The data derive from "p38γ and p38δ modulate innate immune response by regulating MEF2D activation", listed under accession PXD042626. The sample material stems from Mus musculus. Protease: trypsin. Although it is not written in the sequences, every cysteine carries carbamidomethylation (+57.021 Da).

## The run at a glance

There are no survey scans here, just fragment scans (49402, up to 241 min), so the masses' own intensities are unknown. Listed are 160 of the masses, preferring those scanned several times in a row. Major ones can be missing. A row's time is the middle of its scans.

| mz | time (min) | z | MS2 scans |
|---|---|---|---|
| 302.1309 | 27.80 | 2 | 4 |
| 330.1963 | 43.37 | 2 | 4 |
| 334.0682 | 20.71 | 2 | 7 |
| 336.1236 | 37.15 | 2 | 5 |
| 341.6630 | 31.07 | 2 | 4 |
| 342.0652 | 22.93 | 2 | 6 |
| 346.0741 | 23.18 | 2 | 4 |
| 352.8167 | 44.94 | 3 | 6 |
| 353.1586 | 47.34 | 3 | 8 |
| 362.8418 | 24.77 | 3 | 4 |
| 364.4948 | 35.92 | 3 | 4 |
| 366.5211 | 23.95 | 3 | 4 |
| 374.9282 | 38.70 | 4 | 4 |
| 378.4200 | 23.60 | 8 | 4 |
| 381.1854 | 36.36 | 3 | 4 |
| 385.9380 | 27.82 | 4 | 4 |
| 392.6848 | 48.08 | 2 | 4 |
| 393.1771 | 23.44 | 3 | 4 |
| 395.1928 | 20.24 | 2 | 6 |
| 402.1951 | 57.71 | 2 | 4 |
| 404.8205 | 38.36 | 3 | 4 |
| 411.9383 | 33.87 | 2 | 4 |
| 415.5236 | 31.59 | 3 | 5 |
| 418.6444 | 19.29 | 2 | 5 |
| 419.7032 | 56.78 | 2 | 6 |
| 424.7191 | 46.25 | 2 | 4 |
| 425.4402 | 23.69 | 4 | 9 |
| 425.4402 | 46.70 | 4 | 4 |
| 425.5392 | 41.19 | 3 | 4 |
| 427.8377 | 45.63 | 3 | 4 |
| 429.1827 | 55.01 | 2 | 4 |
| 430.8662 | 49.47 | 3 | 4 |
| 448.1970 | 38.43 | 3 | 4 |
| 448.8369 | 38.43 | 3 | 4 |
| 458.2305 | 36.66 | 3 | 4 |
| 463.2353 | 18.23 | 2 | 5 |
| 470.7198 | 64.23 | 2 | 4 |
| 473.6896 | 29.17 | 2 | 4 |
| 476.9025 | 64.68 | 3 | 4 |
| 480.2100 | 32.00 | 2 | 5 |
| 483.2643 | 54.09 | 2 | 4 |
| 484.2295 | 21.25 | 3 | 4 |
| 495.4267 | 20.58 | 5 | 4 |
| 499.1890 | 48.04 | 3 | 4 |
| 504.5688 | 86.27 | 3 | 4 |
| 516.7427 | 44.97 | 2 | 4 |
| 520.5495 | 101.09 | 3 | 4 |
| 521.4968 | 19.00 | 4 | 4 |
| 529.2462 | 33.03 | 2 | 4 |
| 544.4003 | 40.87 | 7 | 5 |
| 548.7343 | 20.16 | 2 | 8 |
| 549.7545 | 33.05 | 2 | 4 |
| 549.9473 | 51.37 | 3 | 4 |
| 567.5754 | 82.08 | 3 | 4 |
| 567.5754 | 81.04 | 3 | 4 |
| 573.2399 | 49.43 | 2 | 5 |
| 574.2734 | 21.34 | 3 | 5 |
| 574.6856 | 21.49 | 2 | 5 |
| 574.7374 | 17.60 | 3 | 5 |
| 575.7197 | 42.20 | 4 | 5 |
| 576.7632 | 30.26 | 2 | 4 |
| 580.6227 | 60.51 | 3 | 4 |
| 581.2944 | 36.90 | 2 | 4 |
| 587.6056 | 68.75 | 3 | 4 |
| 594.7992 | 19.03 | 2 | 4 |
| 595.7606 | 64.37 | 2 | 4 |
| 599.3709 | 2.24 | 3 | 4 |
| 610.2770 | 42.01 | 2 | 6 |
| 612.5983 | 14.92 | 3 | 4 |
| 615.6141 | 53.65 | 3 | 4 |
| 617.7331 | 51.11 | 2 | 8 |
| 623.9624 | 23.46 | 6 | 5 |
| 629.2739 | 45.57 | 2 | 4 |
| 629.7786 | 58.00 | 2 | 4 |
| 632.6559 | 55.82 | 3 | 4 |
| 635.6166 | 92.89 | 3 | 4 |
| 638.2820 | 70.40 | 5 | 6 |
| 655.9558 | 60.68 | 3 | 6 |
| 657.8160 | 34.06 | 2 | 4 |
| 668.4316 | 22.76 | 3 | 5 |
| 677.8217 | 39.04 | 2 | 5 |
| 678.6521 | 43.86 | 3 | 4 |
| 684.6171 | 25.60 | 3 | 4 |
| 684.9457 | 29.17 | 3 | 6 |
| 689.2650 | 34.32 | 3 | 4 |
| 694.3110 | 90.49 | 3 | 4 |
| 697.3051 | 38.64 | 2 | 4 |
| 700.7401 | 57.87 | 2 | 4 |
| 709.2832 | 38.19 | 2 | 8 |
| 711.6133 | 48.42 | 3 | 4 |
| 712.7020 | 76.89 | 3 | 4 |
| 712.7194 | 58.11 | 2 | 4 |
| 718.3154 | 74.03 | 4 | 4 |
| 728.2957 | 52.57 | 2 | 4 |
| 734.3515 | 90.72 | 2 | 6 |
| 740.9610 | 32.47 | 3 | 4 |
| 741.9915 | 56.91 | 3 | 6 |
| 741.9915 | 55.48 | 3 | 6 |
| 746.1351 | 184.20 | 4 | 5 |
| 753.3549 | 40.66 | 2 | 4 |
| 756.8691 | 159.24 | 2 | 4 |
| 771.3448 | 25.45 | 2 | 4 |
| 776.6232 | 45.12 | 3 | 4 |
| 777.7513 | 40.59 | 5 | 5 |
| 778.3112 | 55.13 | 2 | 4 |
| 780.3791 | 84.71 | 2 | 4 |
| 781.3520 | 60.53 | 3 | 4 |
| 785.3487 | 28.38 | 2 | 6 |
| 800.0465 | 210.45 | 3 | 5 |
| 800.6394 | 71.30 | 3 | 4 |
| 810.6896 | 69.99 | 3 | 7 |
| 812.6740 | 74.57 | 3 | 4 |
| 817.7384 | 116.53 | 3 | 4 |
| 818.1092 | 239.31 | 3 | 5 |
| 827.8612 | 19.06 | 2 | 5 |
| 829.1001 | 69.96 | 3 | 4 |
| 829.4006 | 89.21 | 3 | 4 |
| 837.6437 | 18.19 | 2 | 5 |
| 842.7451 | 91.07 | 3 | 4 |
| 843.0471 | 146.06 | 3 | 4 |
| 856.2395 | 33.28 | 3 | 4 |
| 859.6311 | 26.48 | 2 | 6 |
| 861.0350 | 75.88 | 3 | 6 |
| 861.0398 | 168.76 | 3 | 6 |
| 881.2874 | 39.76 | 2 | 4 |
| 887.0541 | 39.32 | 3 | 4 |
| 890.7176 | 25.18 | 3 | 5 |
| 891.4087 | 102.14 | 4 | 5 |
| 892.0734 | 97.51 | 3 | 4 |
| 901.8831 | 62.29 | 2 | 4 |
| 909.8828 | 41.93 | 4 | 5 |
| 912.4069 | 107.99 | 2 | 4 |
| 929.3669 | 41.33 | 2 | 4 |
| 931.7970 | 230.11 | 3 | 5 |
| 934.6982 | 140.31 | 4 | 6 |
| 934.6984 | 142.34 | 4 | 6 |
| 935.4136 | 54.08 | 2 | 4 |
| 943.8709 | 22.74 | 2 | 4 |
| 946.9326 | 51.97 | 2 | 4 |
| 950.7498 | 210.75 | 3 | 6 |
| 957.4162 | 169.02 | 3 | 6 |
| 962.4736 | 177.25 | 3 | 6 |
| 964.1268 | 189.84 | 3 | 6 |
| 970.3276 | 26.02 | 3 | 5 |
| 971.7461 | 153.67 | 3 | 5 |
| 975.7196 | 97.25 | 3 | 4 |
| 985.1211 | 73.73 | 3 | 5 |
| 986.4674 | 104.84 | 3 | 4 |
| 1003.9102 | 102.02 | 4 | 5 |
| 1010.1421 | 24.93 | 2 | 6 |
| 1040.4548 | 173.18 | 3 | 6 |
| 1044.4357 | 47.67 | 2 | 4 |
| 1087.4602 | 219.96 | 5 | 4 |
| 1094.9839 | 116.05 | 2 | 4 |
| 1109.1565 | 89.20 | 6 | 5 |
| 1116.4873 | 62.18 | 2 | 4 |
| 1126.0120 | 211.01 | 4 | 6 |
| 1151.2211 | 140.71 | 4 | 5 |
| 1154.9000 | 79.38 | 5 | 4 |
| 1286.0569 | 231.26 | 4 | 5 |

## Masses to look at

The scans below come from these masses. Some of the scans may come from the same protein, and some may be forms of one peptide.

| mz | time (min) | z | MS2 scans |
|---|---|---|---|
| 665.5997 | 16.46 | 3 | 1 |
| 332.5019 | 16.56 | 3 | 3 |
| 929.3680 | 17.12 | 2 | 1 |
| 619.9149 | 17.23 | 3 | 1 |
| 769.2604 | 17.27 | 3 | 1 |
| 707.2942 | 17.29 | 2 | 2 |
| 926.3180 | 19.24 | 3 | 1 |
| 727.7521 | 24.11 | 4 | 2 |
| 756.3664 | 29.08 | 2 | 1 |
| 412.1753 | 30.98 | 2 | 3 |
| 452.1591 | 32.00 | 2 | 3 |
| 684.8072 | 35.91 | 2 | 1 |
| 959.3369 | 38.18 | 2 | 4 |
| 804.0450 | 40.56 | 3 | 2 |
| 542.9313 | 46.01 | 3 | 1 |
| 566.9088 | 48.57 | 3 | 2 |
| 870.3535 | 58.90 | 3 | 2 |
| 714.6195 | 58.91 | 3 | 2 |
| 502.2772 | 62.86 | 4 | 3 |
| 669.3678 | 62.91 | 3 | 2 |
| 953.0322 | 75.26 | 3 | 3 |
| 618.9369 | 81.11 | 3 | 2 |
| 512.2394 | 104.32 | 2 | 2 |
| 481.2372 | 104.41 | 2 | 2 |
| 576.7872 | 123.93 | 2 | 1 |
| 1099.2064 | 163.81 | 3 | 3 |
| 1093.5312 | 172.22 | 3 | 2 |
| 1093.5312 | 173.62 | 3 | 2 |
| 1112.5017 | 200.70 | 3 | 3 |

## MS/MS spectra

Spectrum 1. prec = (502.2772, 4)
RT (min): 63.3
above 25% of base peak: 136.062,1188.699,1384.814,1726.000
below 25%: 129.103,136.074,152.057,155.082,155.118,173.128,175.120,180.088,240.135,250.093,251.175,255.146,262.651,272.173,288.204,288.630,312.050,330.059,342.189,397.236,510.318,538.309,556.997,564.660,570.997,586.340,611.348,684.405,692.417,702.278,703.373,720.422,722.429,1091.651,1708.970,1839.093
Ion assignments: 155.082 = int. PG | 175.120 = y1 | 240.135 = b3-H3PO4 | 255.146 = y2-NH3 | 262.651 = b5-H3PO4^2 | 272.173 = y2 | 342.189 = int. GQR | 556.997 = y15^3 | 586.340 = y11-NH3^2 | 684.405 = y13-NH3^2 | 720.422 = b7-H3PO4 | 722.429 = y6 | 1091.651 = y10 | 1188.699 = y11 | 1384.814 = y13 | 1708.970 = y16-NH3 | 1726.000 = y16 | 1839.093 = y17
ID: S(+79.97)IGQRPVPGVGRPKPQPR, probability 99%
From: Myosin IF (Myo1f, Q8CG29)

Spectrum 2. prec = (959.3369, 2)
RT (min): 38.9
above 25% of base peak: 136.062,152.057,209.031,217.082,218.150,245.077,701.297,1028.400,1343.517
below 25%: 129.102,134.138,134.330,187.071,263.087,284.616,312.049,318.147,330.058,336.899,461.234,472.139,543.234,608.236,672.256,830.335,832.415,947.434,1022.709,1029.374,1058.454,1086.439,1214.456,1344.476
Ion assignments: 245.077 = y2-H2O | 263.087 = y2 | 672.256 = b15-H3PO4^2 | 701.297 = b9 | 830.335 = b10 | 1028.400 = b12-H3PO4 | 1214.456 = b14-H3PO4 | 1343.517 = b15-H3PO4
ID: RGGGSGGGDES(+79.97)EGEEVDED, probability 90%
From: Transcriptional regulator protein Pur-beta (Purb, O35295)

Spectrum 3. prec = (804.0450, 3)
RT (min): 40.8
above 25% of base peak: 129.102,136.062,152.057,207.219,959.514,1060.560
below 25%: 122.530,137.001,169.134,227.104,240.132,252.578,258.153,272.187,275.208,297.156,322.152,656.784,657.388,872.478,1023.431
Ion assignments: 129.102 = y1-H2O | 275.208 = y2 | 297.156 = int. PAQ | 657.388 = y6 | 872.478 = y9 | 959.514 = y10 | 1060.560 = y11
ID: SEKPAQSASS(+79.97)PEATSGSAGPVEKK, probability 35% / SEKPAQSAS(+79.97)SPEATSGSAGPVEKK, probability 10% / SEKPAQS(+79.97)ASSPEATSGSAGPVEKK, probability 10%
From: Histone-lysine N-methyltransferase NSD3 (Nsd3, Q6P2L6), if the peptide is right

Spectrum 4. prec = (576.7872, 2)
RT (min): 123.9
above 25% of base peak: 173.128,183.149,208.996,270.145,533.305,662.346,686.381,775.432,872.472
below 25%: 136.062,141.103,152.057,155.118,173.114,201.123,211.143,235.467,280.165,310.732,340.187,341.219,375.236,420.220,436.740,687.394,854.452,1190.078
Ion assignments: 280.165 = b3-H3PO4 | 340.187 = int. PLE | 420.220 = y4 | 436.740 = y8^2 | 533.305 = y5 | 662.346 = y6 | 775.432 = y7 | 872.472 = y8
ID: S(+79.97)LPLEITSGR, probability 99%
From: Myosin IF (Myo1f, Q8CG29)

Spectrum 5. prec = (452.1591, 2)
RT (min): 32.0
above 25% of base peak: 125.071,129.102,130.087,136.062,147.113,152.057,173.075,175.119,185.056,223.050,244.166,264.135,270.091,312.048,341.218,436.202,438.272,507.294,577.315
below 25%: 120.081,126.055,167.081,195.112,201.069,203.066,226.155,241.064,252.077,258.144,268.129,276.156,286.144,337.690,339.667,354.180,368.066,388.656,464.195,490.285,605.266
Ion assignments: 129.102 = y1-H2O | 130.087 = y1-NH3 | 147.113 = y1 | 201.069 = b2-H3PO4 | 226.155 = y2-H2O | 244.166 = y2 | 341.218 = y3 | 368.066 = b3-H3PO4 | 438.272 = y4 | 507.294 = y5-H3PO4 | 605.266 = y5
ID: S(+79.97)MS(+79.97)PPPK, probability 99%
From: Serine/arginine-rich splicing factor 6 (Srsf6, Q3TWW8)

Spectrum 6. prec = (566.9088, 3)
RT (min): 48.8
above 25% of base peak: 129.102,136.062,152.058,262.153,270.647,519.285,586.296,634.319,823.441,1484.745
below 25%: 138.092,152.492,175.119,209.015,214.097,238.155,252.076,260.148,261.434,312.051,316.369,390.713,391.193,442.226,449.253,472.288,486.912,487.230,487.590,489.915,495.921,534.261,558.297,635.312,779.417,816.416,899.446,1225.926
Ion assignments: 175.119 = y1 | 260.148 = y4^2 | 262.153 = y2 | 391.193 = y3 | 487.230 = b5-H3PO4 | 519.285 = y4 | 586.296 = b6-H3PO4 | 634.319 = y5 | 816.416 = y7-H3PO4
ID: SRSSS(+79.97)VTS(+79.97)IDKESR, probability 35% / S(+79.97)RSSSVTS(+79.97)IDKESR, probability 20% / SRSS(+79.97)SVTS(+79.97)IDKESR, probability 15% / SRS(+79.97)SSVTS(+79.97)IDKESR, probability 15%
From: Syntaxin-binding protein 5 (Stxbp5, Q8K400)

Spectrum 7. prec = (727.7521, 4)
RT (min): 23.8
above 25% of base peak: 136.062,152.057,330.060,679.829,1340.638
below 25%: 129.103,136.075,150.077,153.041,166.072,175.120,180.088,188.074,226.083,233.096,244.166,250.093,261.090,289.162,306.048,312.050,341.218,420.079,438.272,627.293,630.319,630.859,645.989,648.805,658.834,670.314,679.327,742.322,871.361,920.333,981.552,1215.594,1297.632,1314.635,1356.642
Ion assignments: 175.120 = y1 | 233.096 = a2 | 261.090 = b2 | 289.162 = y2 | 627.293 = y5 | 742.322 = y6 | 871.361 = y7
ID: MEGNGNGHEHCS(+79.97)DCENEEDNSHNR, probability 90%
From: Glycylpeptide N-tetradecanoyltransferase 1 (Nmt1, O70310)

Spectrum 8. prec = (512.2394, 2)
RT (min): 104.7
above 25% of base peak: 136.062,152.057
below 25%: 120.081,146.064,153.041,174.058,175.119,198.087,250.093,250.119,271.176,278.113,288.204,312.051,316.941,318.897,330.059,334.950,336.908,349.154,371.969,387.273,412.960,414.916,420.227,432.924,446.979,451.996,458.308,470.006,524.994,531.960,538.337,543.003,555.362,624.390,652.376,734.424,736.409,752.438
Ion assignments: 146.064 = a1 | 174.058 = b1 | 175.119 = y1 | 271.176 = y2-NH3 | 288.204 = y2 | 387.273 = y3 | 458.308 = y4 | 538.337 = y5-NH3 | 555.362 = y5 | 624.390 = y6-H3PO4 | 752.438 = y7-H3PO4
ID: (+42.01)-MQS(+79.97)PAVLR, probability 99%
From: HCLS1-binding protein 3 (Hs1bp3, Q3TC93)

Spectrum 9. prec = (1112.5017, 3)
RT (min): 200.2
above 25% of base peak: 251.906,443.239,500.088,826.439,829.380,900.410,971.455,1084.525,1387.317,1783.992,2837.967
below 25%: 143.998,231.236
Ion assignments: 443.239 = y5 | 829.380 = y9 | 900.410 = y10 | 971.455 = y11 | 1084.525 = y12
ID: DSLGDFIEHYAQLGPSS(+79.97)PEQLAAGAEEGGGPR, probability 25% / DS(+79.97)LGDFIEHYAQLGPSSPEQLAAGAEEGGGPR, probability 15% / DSLGDFIEHY(+79.97)AQLGPSSPEQLAAGAEEGGGPR, probability 10% / DSLGDFIEHYAQLGPS(+79.97)SPEQLAAGAEEGGGPR, probability 10%
From: Transcriptional regulator protein Pur-beta (Purb, O35295), if the peptide is right

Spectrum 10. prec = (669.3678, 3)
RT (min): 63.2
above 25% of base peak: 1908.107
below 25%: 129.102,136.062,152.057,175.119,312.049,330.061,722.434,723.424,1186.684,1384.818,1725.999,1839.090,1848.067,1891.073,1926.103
Same neutral mass as scan 1, in a different charge state and at about the same time. Recurring here: that scan's y1, y6, y13, y16 and y17.
Ion assignments: 175.119 = y1 | 722.434 = y6 | 1186.684 = b12-H3PO4 | 1384.818 = y13 | 1725.999 = y16 | 1839.090 = y17
ID: S(+79.97)IGQRPVPGVGRPKPQPR, probability 90%
From: Myosin IF (Myo1f, Q8CG29)

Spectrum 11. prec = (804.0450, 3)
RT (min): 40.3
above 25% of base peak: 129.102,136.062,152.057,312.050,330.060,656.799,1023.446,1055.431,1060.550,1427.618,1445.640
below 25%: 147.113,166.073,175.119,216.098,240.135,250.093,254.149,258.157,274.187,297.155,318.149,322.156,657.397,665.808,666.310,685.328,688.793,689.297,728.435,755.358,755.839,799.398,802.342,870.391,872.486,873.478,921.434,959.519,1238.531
Ion assignments: 129.102 = y1-H2O | 147.113 = y1 | 657.397 = y6 | 728.435 = y7 | 799.398 = b8 | 872.486 = y9 | 959.519 = y10 | 1060.550 = y11
ID: SEKPAQSASS(+79.97)PEATSGSAGPVEKK, probability 65% / SEKPAQSAS(+79.97)SPEATSGSAGPVEKK, probability 15% / S(+79.97)EKPAQSASSPEATSGSAGPVEKK, probability 5%
From: Histone-lysine N-methyltransferase NSD3 (Nsd3, Q6P2L6)

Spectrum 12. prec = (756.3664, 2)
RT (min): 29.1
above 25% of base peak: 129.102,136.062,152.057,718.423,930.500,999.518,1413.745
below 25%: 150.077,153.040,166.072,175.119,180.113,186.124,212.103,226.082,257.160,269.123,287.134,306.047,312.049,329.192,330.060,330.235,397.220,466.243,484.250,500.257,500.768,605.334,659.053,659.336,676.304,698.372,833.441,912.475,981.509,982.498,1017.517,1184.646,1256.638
Ion assignments: 175.119 = y1 | 186.124 = int. GK | 212.103 = b3-H2O | 257.160 = int. QK | 269.123 = b4-H2O | 287.134 = b4 | 397.220 = b5-H2O | 484.250 = b6-H3PO4 | 500.257 = y9-H3PO4^2 | 605.334 = y5 | 718.423 = y6 | 833.441 = y7 | 912.475 = y8-H2O | 930.500 = y8 | 999.518 = y9-H3PO4 | 1184.646 = y11-H3PO4
ID: GTAGKS(+79.97)PDLSSQKR, probability 99%
From: 1-phosphatidylinositol 3-phosphate 5-kinase (Pikfyve, Q9Z1T6)

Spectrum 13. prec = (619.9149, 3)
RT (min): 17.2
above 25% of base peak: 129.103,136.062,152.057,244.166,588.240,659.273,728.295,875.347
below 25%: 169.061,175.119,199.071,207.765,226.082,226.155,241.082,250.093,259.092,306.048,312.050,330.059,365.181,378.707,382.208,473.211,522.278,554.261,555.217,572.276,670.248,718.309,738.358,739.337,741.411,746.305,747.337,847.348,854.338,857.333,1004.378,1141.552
Ion assignments: 129.103 = y1-H2O | 226.155 = y2-H2O | 244.166 = y2 | 473.211 = b5 | 555.217 = y5 | 588.240 = b6 | 659.273 = b7 | 718.309 = a8 | 728.295 = b8-H2O | 746.305 = b8 | 847.348 = a9 | 854.338 = y8 | 857.333 = y16^2 | 875.347 = b9 | 1004.378 = b10
ID: SGRGDDASEEGQNGSS(+79.97)PK, probability 90% / SGRGDDASEEGQNGS(+79.97)SPK, probability 10%
From: Alpha-adducin (Add1, Q9QYC0)

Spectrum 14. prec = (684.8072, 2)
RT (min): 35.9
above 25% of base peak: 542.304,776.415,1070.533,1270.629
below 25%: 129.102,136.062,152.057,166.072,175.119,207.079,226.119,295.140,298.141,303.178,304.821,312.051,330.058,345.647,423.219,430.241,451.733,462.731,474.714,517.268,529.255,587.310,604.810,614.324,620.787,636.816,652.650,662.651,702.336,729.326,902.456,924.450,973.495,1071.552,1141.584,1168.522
Ion assignments: 175.119 = y1 | 226.119 = int. PAG | 298.141 = b3 | 303.178 = y3 | 423.219 = y9-H3PO4^2 | 451.733 = y10-H3PO4^2 | 542.304 = y6 | 729.326 = b8-H3PO4 | 776.415 = y8 | 902.456 = y10-H3PO4 | 973.495 = y11-H3PO4 | 1141.584 = y13-H3PO4 | 1168.522 = y12
ID: (+42.01)-SAPAGS(+79.97)PHPAAGAR, probability 99%
From: SEC24 homolog B, COPII coat complex component (Sec24b, Q80ZX0)

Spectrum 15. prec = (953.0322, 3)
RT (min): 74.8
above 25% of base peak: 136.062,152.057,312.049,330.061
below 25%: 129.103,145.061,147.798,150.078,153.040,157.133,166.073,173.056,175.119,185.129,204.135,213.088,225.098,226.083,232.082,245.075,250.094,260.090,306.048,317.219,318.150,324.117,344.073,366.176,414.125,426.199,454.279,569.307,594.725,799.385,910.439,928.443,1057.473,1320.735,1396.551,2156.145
Ion assignments: 129.103 = y1-H2O | 157.133 = a2 | 185.129 = b2 | 204.135 = y2 | 317.219 = y3 | 426.199 = b5-H3PO4 | 454.279 = y4 | 569.307 = y5 | 928.443 = y8
ID: LAS(+79.97)GDGDEEQDEETEDEETEDHLGK, probability 55% / LASGDGDEEQDEET(+79.97)EDEETEDHLGK, probability 35%
From: Probable ATP-dependent RNA helicase DDX10 (Ddx10, Q80Y44)

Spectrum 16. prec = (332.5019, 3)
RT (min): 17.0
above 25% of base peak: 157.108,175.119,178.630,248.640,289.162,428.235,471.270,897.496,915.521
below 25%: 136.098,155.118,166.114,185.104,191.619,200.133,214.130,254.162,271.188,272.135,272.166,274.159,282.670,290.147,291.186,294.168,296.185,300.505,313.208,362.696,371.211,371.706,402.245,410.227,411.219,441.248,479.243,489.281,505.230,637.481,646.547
Ion assignments: 157.108 = b2^2 | 175.119 = y1 | 214.130 = b3^2 | 248.640 = b4-H3PO4^2 | 272.135 = y2-NH3 | 289.162 = y2 | 296.185 = b2-NH3 | 313.208 = b2 | 371.211 = y6-H3PO4^2 | 402.245 = y3 | 410.227 = b3-NH3 | 471.270 = y4-H3PO4
ID: RRNS(+79.97)INR, probability 99%
From: Myosin IF (Myo1f, Q8CG29) (or a close relative)

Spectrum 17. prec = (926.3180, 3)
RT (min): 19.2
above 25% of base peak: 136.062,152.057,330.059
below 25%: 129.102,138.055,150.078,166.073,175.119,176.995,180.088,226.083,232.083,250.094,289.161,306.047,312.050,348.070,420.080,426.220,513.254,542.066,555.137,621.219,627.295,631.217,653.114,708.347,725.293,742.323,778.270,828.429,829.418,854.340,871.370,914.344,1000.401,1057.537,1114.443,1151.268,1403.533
Against scan 7, the neutral mass is about 131.05 Da lighter. Recurring here: scan 7's y1, y2, y5, y6 and y7.
Ion assignments: 175.119 = y1 | 289.161 = y2 | 426.220 = y3 | 513.254 = y4 | 627.295 = y5 | 725.293 = y6-NH3 | 742.323 = y6 | 778.270 = b8-NH3 | 854.340 = y7-NH3 | 871.370 = y7 | 914.344 = b9-H2O | 1000.401 = y8 | 1114.443 = y9 | 1403.533 = y11
ID: EGNGNGHEHCS(+79.97)DCENEEDNSHNR, probability 90%
From: Glycylpeptide N-tetradecanoyltransferase 1 (Nmt1, O70310)

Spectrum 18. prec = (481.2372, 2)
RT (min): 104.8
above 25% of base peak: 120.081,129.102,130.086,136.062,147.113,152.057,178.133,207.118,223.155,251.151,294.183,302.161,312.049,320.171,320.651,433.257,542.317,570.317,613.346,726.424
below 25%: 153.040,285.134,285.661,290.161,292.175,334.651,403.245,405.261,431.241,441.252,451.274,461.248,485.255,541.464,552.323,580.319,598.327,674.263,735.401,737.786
Ion assignments: 120.081 = immonium F | 129.102 = y1-H2O | 130.086 = y1-NH3 | 147.113 = y1 | 223.155 = a2 | 251.151 = b2 | 285.134 = int. HF | 285.661 = b5-H3PO4^2 | 294.183 = y2 | 320.171 = b3-H3PO4 | 334.651 = b5^2 | 431.241 = y3 | 433.257 = b4-H3PO4 | 570.317 = b5-H3PO4 | 613.346 = y5-H3PO4 | 726.424 = y6-H3PO4
ID: HIS(+79.97)IHFK, probability 99%
From: Biliverdin reductase A (Blvra, Q9CY64)

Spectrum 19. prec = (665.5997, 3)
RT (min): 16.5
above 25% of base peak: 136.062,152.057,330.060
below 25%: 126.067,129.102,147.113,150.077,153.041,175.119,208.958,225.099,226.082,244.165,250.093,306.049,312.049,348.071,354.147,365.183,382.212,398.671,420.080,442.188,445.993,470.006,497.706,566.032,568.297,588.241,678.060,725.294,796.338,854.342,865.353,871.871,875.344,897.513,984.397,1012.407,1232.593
Compared with scan 13, the neutral mass is about 137.05 Da heavier. Shared peaks include scan 13's y2 and y8. Moved by the same mass: that scan's b6 to 725.294 (b7 here), b7 to 796.338 (b8 here), b9 to 1012.407 (b10 here).
Ion assignments: 129.102 = y1-H2O | 147.113 = y1 | 225.099 = b2 | 244.165 = y2 | 354.147 = b7-H2O^2 | 398.671 = b8^2 | 442.188 = b9^2 | 497.706 = b10-H2O^2 | 725.294 = b7 | 796.338 = b8 | 854.342 = y8 | 865.353 = b9-H2O | 1012.407 = b10
ID: HSGRGDDASEEGQNGSS(+79.97)PK, probability 70% / HSGRGDDASEEGQNGS(+79.97)SPK, probability 20%
From: Alpha-adducin (Add1, Q9QYC0)

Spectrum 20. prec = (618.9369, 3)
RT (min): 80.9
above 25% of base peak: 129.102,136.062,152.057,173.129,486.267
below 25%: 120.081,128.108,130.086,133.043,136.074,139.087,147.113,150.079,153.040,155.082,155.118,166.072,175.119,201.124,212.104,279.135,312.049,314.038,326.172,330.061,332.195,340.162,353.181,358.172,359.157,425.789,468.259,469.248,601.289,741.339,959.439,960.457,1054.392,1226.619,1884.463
Ion assignments: 129.102 = y1-H2O | 130.086 = y1-NH3 | 133.043 = immonium C(cam) | 147.113 = y1 | 173.129 = a2 | 201.124 = b2 | 212.104 = int. PGG | 326.172 = int. PLD | 332.195 = y3 | 340.162 = int. PGGQ | 359.157 = int. DKD | 469.248 = y5-NH3 | 486.267 = y5 | 601.289 = y6 | 959.439 = y9 | 1226.619 = y12
ID: SIS(+79.97)TCGPLDKDDPGGQK, probability 60% / SIST(+79.97)CGPLDKDDPGGQK, probability 20% / S(+79.97)ISTCGPLDKDDPGGQK, probability 5%
From: DENN domain containing 4A (Dennd4a, E9Q8V6)

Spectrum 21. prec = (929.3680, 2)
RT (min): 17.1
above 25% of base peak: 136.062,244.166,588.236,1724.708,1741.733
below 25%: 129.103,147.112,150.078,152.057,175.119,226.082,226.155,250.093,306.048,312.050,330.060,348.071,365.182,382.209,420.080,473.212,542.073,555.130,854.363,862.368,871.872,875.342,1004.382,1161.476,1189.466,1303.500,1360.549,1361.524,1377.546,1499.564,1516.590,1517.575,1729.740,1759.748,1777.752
The same neutral mass as scan 13, at another charge and at about the same time. The peaks in common include that scan's b5, b6, b9, b10 and y2.
Ion assignments: 129.103 = y1-H2O | 147.112 = y1 | 226.155 = y2-H2O | 244.166 = y2 | 473.212 = b5 | 588.236 = b6 | 875.342 = b9 | 1004.382 = b10 | 1161.476 = a12 | 1189.466 = b12 | 1303.500 = b13 | 1360.549 = b14 | 1516.590 = b16-H3PO4
ID: SGRGDDASEEGQNGSS(+79.97)PK, probability 85% / SGRGDDASEEGQNGS(+79.97)SPK, probability 10%
From: Alpha-adducin (Add1, Q9QYC0)

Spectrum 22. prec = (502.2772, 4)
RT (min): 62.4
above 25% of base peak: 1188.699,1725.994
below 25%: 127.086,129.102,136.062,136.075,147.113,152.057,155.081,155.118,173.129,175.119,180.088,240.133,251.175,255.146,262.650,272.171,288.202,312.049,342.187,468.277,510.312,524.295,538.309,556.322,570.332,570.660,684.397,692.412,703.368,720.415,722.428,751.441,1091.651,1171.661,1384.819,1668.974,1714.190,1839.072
Same precursor as scan 1. Shared peaks include scan 1's y1, y2, y6, y10, y11, y13, y16 and y17.
Ion assignments: 127.086 = int. PG-CO | 155.081 = int. PG | 175.119 = y1 | 240.133 = b3-H3PO4 | 255.146 = y2-NH3 | 262.650 = b5-H3PO4^2 | 272.171 = y2 | 342.187 = int. GQR | 468.277 = y8^2 | 524.295 = b5-H3PO4 | 684.397 = y13-NH3^2 | 720.415 = b7-H3PO4 | 722.428 = y6 | 1091.651 = y10 | 1171.661 = y11-NH3 | 1188.699 = y11 | 1384.819 = y13 | 1668.974 = y15 | 1725.994 = y16 | 1839.072 = y17
ID: S(+79.97)IGQRPVPGVGRPKPQPR, probability 99%
From: Myosin IF (Myo1f, Q8CG29)

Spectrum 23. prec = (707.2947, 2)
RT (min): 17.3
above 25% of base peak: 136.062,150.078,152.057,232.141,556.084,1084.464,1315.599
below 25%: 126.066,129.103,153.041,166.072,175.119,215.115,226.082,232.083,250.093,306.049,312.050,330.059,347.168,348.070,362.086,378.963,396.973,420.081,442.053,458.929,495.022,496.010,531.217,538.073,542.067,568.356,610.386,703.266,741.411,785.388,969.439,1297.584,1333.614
Ion assignments: 175.119 = y1 | 215.115 = y2-NH3 | 232.141 = y2 | 347.168 = y3 | 531.217 = y5-H3PO4 | 703.266 = y7-H3PO4 | 785.388 = b7 | 969.439 = b9-H3PO4 | 1084.464 = b10-H3PO4
ID: LTQNRGDS(+79.97)DDGR, probability 90%
From: Protein Njmu-R1 (Q9CYI0)

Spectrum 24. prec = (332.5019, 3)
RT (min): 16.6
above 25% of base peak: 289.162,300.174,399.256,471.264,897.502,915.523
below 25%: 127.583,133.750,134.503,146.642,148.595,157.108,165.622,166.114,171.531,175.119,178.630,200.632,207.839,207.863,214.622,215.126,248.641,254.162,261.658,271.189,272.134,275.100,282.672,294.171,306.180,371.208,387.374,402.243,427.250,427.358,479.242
The same precursor as scan 16 and at about the same time. Recurring here: scan 16's b2^2, y1, y2 and y3.
Ion assignments: 148.595 = b2-NH3^2 | 157.108 = b2^2 | 175.119 = y1 | 248.641 = b4-H3PO4^2 | 272.134 = y2-NH3 | 289.162 = y2 | 371.208 = y6-H3PO4^2 | 399.256 = a3 | 402.243 = y3 | 427.250 = b3 | 471.264 = y4-H3PO4
ID: RRNS(+79.97)INR, probability 99%
From: Myosin IF (Myo1f, Q8CG29) (or a close relative)

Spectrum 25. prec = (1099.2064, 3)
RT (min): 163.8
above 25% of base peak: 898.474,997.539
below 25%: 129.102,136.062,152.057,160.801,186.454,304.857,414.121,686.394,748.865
Ion assignments: 686.394 = y7 | 898.474 = y9 | 997.539 = y10
ID: QQSTGSDRLSQT(+79.97)PESLDFLKVPDQGVAGVR, probability 20% / QQS(+79.97)TGSDRLSQTPESLDFLKVPDQGVAGVR, probability 10% / QQSTGS(+79.97)DRLSQTPESLDFLKVPDQGVAGVR, probability 10% / QQSTGSDRLS(+79.97)QTPESLDFLKVPDQGVAGVR, probability 10%
From: Unconventional myosin-Ie (Myo1e, E9Q634), if the peptide is right

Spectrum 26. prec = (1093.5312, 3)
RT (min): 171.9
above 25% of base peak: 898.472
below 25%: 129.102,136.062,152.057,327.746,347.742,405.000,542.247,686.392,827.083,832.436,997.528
Ion assignments: 542.247 = int. PESLD | 686.392 = y7 | 898.472 = y9 | 997.528 = y10
ID: (-17.03)-QQSTGSDRLSQT(+79.97)PESLDFLKVPDQGVAGVR, probability 20% / (-17.03)-QQSTGS(+79.97)DRLSQTPESLDFLKVPDQGVAGVR, probability 10% / (-17.03)-QQSTGSDRLS(+79.97)QTPESLDFLKVPDQGVAGVR, probability 10% / (-17.03)-QQS(+79.97)TGSDRLSQTPESLDFLKVPDQGVAGVR, probability 10%
From: Unconventional myosin-Ie (Myo1e, E9Q634), if the peptide is right

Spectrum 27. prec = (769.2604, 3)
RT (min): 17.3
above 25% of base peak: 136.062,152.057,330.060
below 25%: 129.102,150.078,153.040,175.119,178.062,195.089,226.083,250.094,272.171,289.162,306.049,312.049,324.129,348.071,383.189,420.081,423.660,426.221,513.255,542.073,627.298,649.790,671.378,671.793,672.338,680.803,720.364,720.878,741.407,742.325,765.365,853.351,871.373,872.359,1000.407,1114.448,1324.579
Relative to scan 17, this peptide measures about 471.17 Da lighter. Recurring here: scan 17's y2, y3, y4, y5, y6, y7, y8 and y9.
Ion assignments: 175.119 = y1 | 195.089 = b2 | 289.162 = y2 | 324.129 = b3 | 426.221 = y3 | 513.255 = y4 | 627.298 = y5 | 742.325 = y6 | 853.351 = y7-H2O | 871.373 = y7 | 1000.407 = y8 | 1114.448 = y9
ID: GHEHCS(+79.97)DCENEEDNSHNR, probability 99%
From: Glycylpeptide N-tetradecanoyltransferase 1 (Nmt1, O70310)

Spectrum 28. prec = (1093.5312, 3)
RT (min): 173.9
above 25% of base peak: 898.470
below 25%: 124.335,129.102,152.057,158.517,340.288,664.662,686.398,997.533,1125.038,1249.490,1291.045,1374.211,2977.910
Ion assignments: 686.398 = y7 | 898.470 = y9 | 997.533 = y10
ID: (-17.03)-QQSTGSDRLSQT(+79.97)PESLDFLKVPDQGVAGVR, probability 20% / (-17.03)-QQSTGS(+79.97)DRLSQTPESLDFLKVPDQGVAGVR, probability 10% / (-17.03)-QQSTGSDRLS(+79.97)QTPESLDFLKVPDQGVAGVR, probability 10% / (-17.03)-QQS(+79.97)TGSDRLSQTPESLDFLKVPDQGVAGVR, probability 10%
From: Unconventional myosin-Ie (Myo1e, E9Q634), if the peptide is right

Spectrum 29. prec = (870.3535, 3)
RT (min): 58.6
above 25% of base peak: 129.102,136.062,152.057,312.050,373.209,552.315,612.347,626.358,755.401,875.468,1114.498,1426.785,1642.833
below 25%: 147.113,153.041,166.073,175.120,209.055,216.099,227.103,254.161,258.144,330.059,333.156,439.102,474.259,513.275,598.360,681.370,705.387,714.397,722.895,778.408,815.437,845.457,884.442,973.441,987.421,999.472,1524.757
Ion assignments: 129.102 = y1-H2O | 147.113 = y1 | 254.161 = b2 | 258.144 = y2-H2O | 373.209 = y3 | 474.259 = y4 | 513.275 = b5 | 626.358 = b6 | 755.401 = b7 | 884.442 = b8 | 987.421 = y8 | 999.472 = b9 | 1114.498 = b10
ID: RPSTAIEEDDEDS(+79.97)PSECHTPEK, probability 80% / RPSTAIEEDDEDSPS(+79.97)ECHTPEK, probability 10% / RPSTAIEEDDEDSPSECHT(+79.97)PEK, probability 5%
From: Apoptosis-resistant E3 ubiquitin protein ligase 1 (Arel1, Q8CHG5)

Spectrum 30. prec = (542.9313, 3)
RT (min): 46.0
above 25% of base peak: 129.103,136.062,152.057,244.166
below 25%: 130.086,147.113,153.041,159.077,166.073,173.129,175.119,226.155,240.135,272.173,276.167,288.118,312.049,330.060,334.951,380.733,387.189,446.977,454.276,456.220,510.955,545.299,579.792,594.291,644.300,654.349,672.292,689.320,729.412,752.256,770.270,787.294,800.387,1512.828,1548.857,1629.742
Ion assignments: 129.103 = y1-H2O | 130.086 = y1-NH3 | 147.113 = y1 | 226.155 = y2-H2O | 244.166 = y2 | 288.118 = int. SAE | 387.189 = int. SAEV | 456.220 = b4-H3PO4 | 672.292 = b6-H3PO4 | 729.412 = y7 | 752.256 = b6-H2O | 770.270 = b6 | 800.387 = b7-H3PO4
ID: T(+79.97)RSESEKSAEVVPK, probability 50% / TRS(+79.97)ESEKSAEVVPK, probability 35% / TRSES(+79.97)EKSAEVVPK, probability 5%
From: Histone-lysine N-methyltransferase NSD3 (Nsd3, Q6P2L6)

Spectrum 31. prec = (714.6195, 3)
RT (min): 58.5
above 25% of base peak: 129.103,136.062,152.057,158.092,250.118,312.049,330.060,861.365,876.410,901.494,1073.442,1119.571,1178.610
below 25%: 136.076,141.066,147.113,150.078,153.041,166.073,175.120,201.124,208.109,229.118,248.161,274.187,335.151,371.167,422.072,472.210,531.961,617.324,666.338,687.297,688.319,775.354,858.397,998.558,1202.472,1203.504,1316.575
Ion assignments: 136.076 = immonium Y | 158.092 = a2 | 175.120 = y1 | 335.151 = y2 | 472.210 = y3 | 687.297 = y5 | 861.365 = y7 | 1073.442 = y9
ID: NAYS(+79.97)SSHLEPDSSSQHCR, probability 40% / NAYSS(+79.97)SHLEPDSSSQHCR, probability 25% / NAYSSS(+79.97)HLEPDSSSQHCR, probability 10% / NAY(+79.97)SSSHLEPDSSSQHCR, probability 10%
From: FERM domain-containing protein 4B (Frmd4b, Q920B0)

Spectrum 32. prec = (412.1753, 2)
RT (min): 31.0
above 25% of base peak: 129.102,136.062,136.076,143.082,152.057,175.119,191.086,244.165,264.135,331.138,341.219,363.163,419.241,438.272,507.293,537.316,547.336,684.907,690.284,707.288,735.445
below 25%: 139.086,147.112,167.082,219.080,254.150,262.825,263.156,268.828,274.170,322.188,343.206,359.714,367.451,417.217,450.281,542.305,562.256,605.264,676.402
Compared with scan 5, this peptide measures about 79.97 Da lighter. Recurring here: that scan's y1, y2, y3, y4 and y5.
Ion assignments: 129.102 = y1-H2O | 147.112 = y1 | 191.086 = a2 | 219.080 = b2 | 244.165 = y2 | 254.150 = y5-H3PO4^2 | 341.219 = y3 | 438.272 = y4 | 507.293 = y5-H3PO4 | 605.264 = y5
ID: SMS(+79.97)PPPK, probability 99%
From: Serine/arginine-rich splicing factor 6 (Srsf6, Q3TWW8)

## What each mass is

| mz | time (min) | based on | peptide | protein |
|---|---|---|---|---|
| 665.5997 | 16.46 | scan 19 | HSGRGDDASEEGQNGSS(+79.97)PK (site uncertain) | Add1 |
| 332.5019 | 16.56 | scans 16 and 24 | RRNS(+79.97)INR | Myo1f (or a close relative) |
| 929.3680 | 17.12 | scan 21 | SGRGDDASEEGQNGSS(+79.97)PK (site uncertain) | Add1 |
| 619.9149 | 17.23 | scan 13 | SGRGDDASEEGQNGSS(+79.97)PK (site uncertain) | Add1 |
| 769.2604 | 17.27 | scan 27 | GHEHCS(+79.97)DCENEEDNSHNR | Nmt1 |
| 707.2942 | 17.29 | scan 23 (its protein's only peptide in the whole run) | LTQNRGDS(+79.97)DDGR | Protein Njmu-R1 (Q9CYI0) (rests on one peptide) |
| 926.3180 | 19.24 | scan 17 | EGNGNGHEHCS(+79.97)DCENEEDNSHNR | Nmt1 |
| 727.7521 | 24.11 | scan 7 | MEGNGNGHEHCS(+79.97)DCENEEDNSHNR | Nmt1 |
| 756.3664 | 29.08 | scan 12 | GTAGKS(+79.97)PDLSSQKR | Pikfyve |
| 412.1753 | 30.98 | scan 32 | SMS(+79.97)PPPK | Srsf6 |
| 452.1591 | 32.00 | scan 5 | S(+79.97)MS(+79.97)PPPK | Srsf6 |
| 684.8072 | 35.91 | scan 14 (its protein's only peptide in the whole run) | (+42.01)-SAPAGS(+79.97)PHPAAGAR | Sec24b (rests on one peptide) |
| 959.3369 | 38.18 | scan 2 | RGGGSGGGDES(+79.97)EGEEVDED | Purb |
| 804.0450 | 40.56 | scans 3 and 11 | SEKPAQSASS(+79.97)PEATSGSAGPVEKK (site uncertain) | Nsd3 |
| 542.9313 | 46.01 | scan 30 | T(+79.97)RSESEKSAEVVPK (site uncertain) | Nsd3 |
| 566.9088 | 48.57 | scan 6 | SRSSS(+79.97)VTS(+79.97)IDKESR (site uncertain) | Stxbp5 |
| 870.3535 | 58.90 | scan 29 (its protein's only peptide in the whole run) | RPSTAIEEDDEDS(+79.97)PSECHTPEK (site uncertain) | Arel1 (rests on one peptide) |
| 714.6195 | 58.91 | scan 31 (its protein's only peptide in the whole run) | NAYS(+79.97)SSHLEPDSSSQHCR (site uncertain) | Frmd4b (rests on one peptide) |
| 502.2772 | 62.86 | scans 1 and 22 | S(+79.97)IGQRPVPGVGRPKPQPR | Myo1f |
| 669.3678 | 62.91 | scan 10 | S(+79.97)IGQRPVPGVGRPKPQPR | Myo1f |
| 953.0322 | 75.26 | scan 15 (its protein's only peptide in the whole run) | LAS(+79.97)GDGDEEQDEETEDEETEDHLGK (site uncertain) | Ddx10 (rests on one peptide) |
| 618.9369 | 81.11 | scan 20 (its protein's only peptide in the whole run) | SIS(+79.97)TCGPLDKDDPGGQK (site uncertain) | Dennd4a (rests on one peptide) |
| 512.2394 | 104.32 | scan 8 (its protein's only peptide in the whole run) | (+42.01)-MQS(+79.97)PAVLR | Hs1bp3 (rests on one peptide) |
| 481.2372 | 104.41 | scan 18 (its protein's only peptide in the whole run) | HIS(+79.97)IHFK | Blvra (rests on one peptide) |
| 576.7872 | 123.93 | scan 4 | S(+79.97)LPLEITSGR | Myo1f |
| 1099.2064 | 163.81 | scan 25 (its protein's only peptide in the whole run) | QQSTGSDRLSQT(+79.97)PESLDFLKVPDQGVAGVR (only a guess) | Myo1e, if the peptide is right (rests on one peptide) |
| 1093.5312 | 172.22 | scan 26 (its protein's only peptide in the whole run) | (-17.03)-QQSTGSDRLSQT(+79.97)PESLDFLKVPDQGVAGVR (only a guess) | Myo1e, if the peptide is right (rests on one peptide) |
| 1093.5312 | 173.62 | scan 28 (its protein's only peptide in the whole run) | (-17.03)-QQSTGSDRLSQT(+79.97)PESLDFLKVPDQGVAGVR (only a guess) | Myo1e, if the peptide is right (rests on one peptide) |
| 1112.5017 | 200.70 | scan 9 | DSLGDFIEHYAQLGPSS(+79.97)PEQLAAGAEEGGGPR (only a guess) | Purb, if the peptide is right |

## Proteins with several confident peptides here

- Scans 1, 4, 10, 16, 22 and 24: 3 peptides of Myosin IF (Myo1f, Q8CG29). These scans cover residues 731-737, 966-975 and 1023-1040 of its 1098 residues. 1 of the peptides could also come from a close relative.
- Scans 7, 17 and 27: 3 peptides of Glycylpeptide N-tetradecanoyltransferase 1 (Nmt1, O70310). These scans cover residues 20-43 of its 496 residues.
- Scans 11 and 30: 2 peptides of Histone-lysine N-methyltransferase NSD3 (Nsd3, Q6P2L6). These scans cover residues 552-575 and 583-596 of its 1439 residues. Scan 3 may belong here too.
- Scans 13, 19 and 21: 2 peptides of Alpha-adducin (Add1, Q9QYC0). These scans cover residues 449-467 of its 735 residues.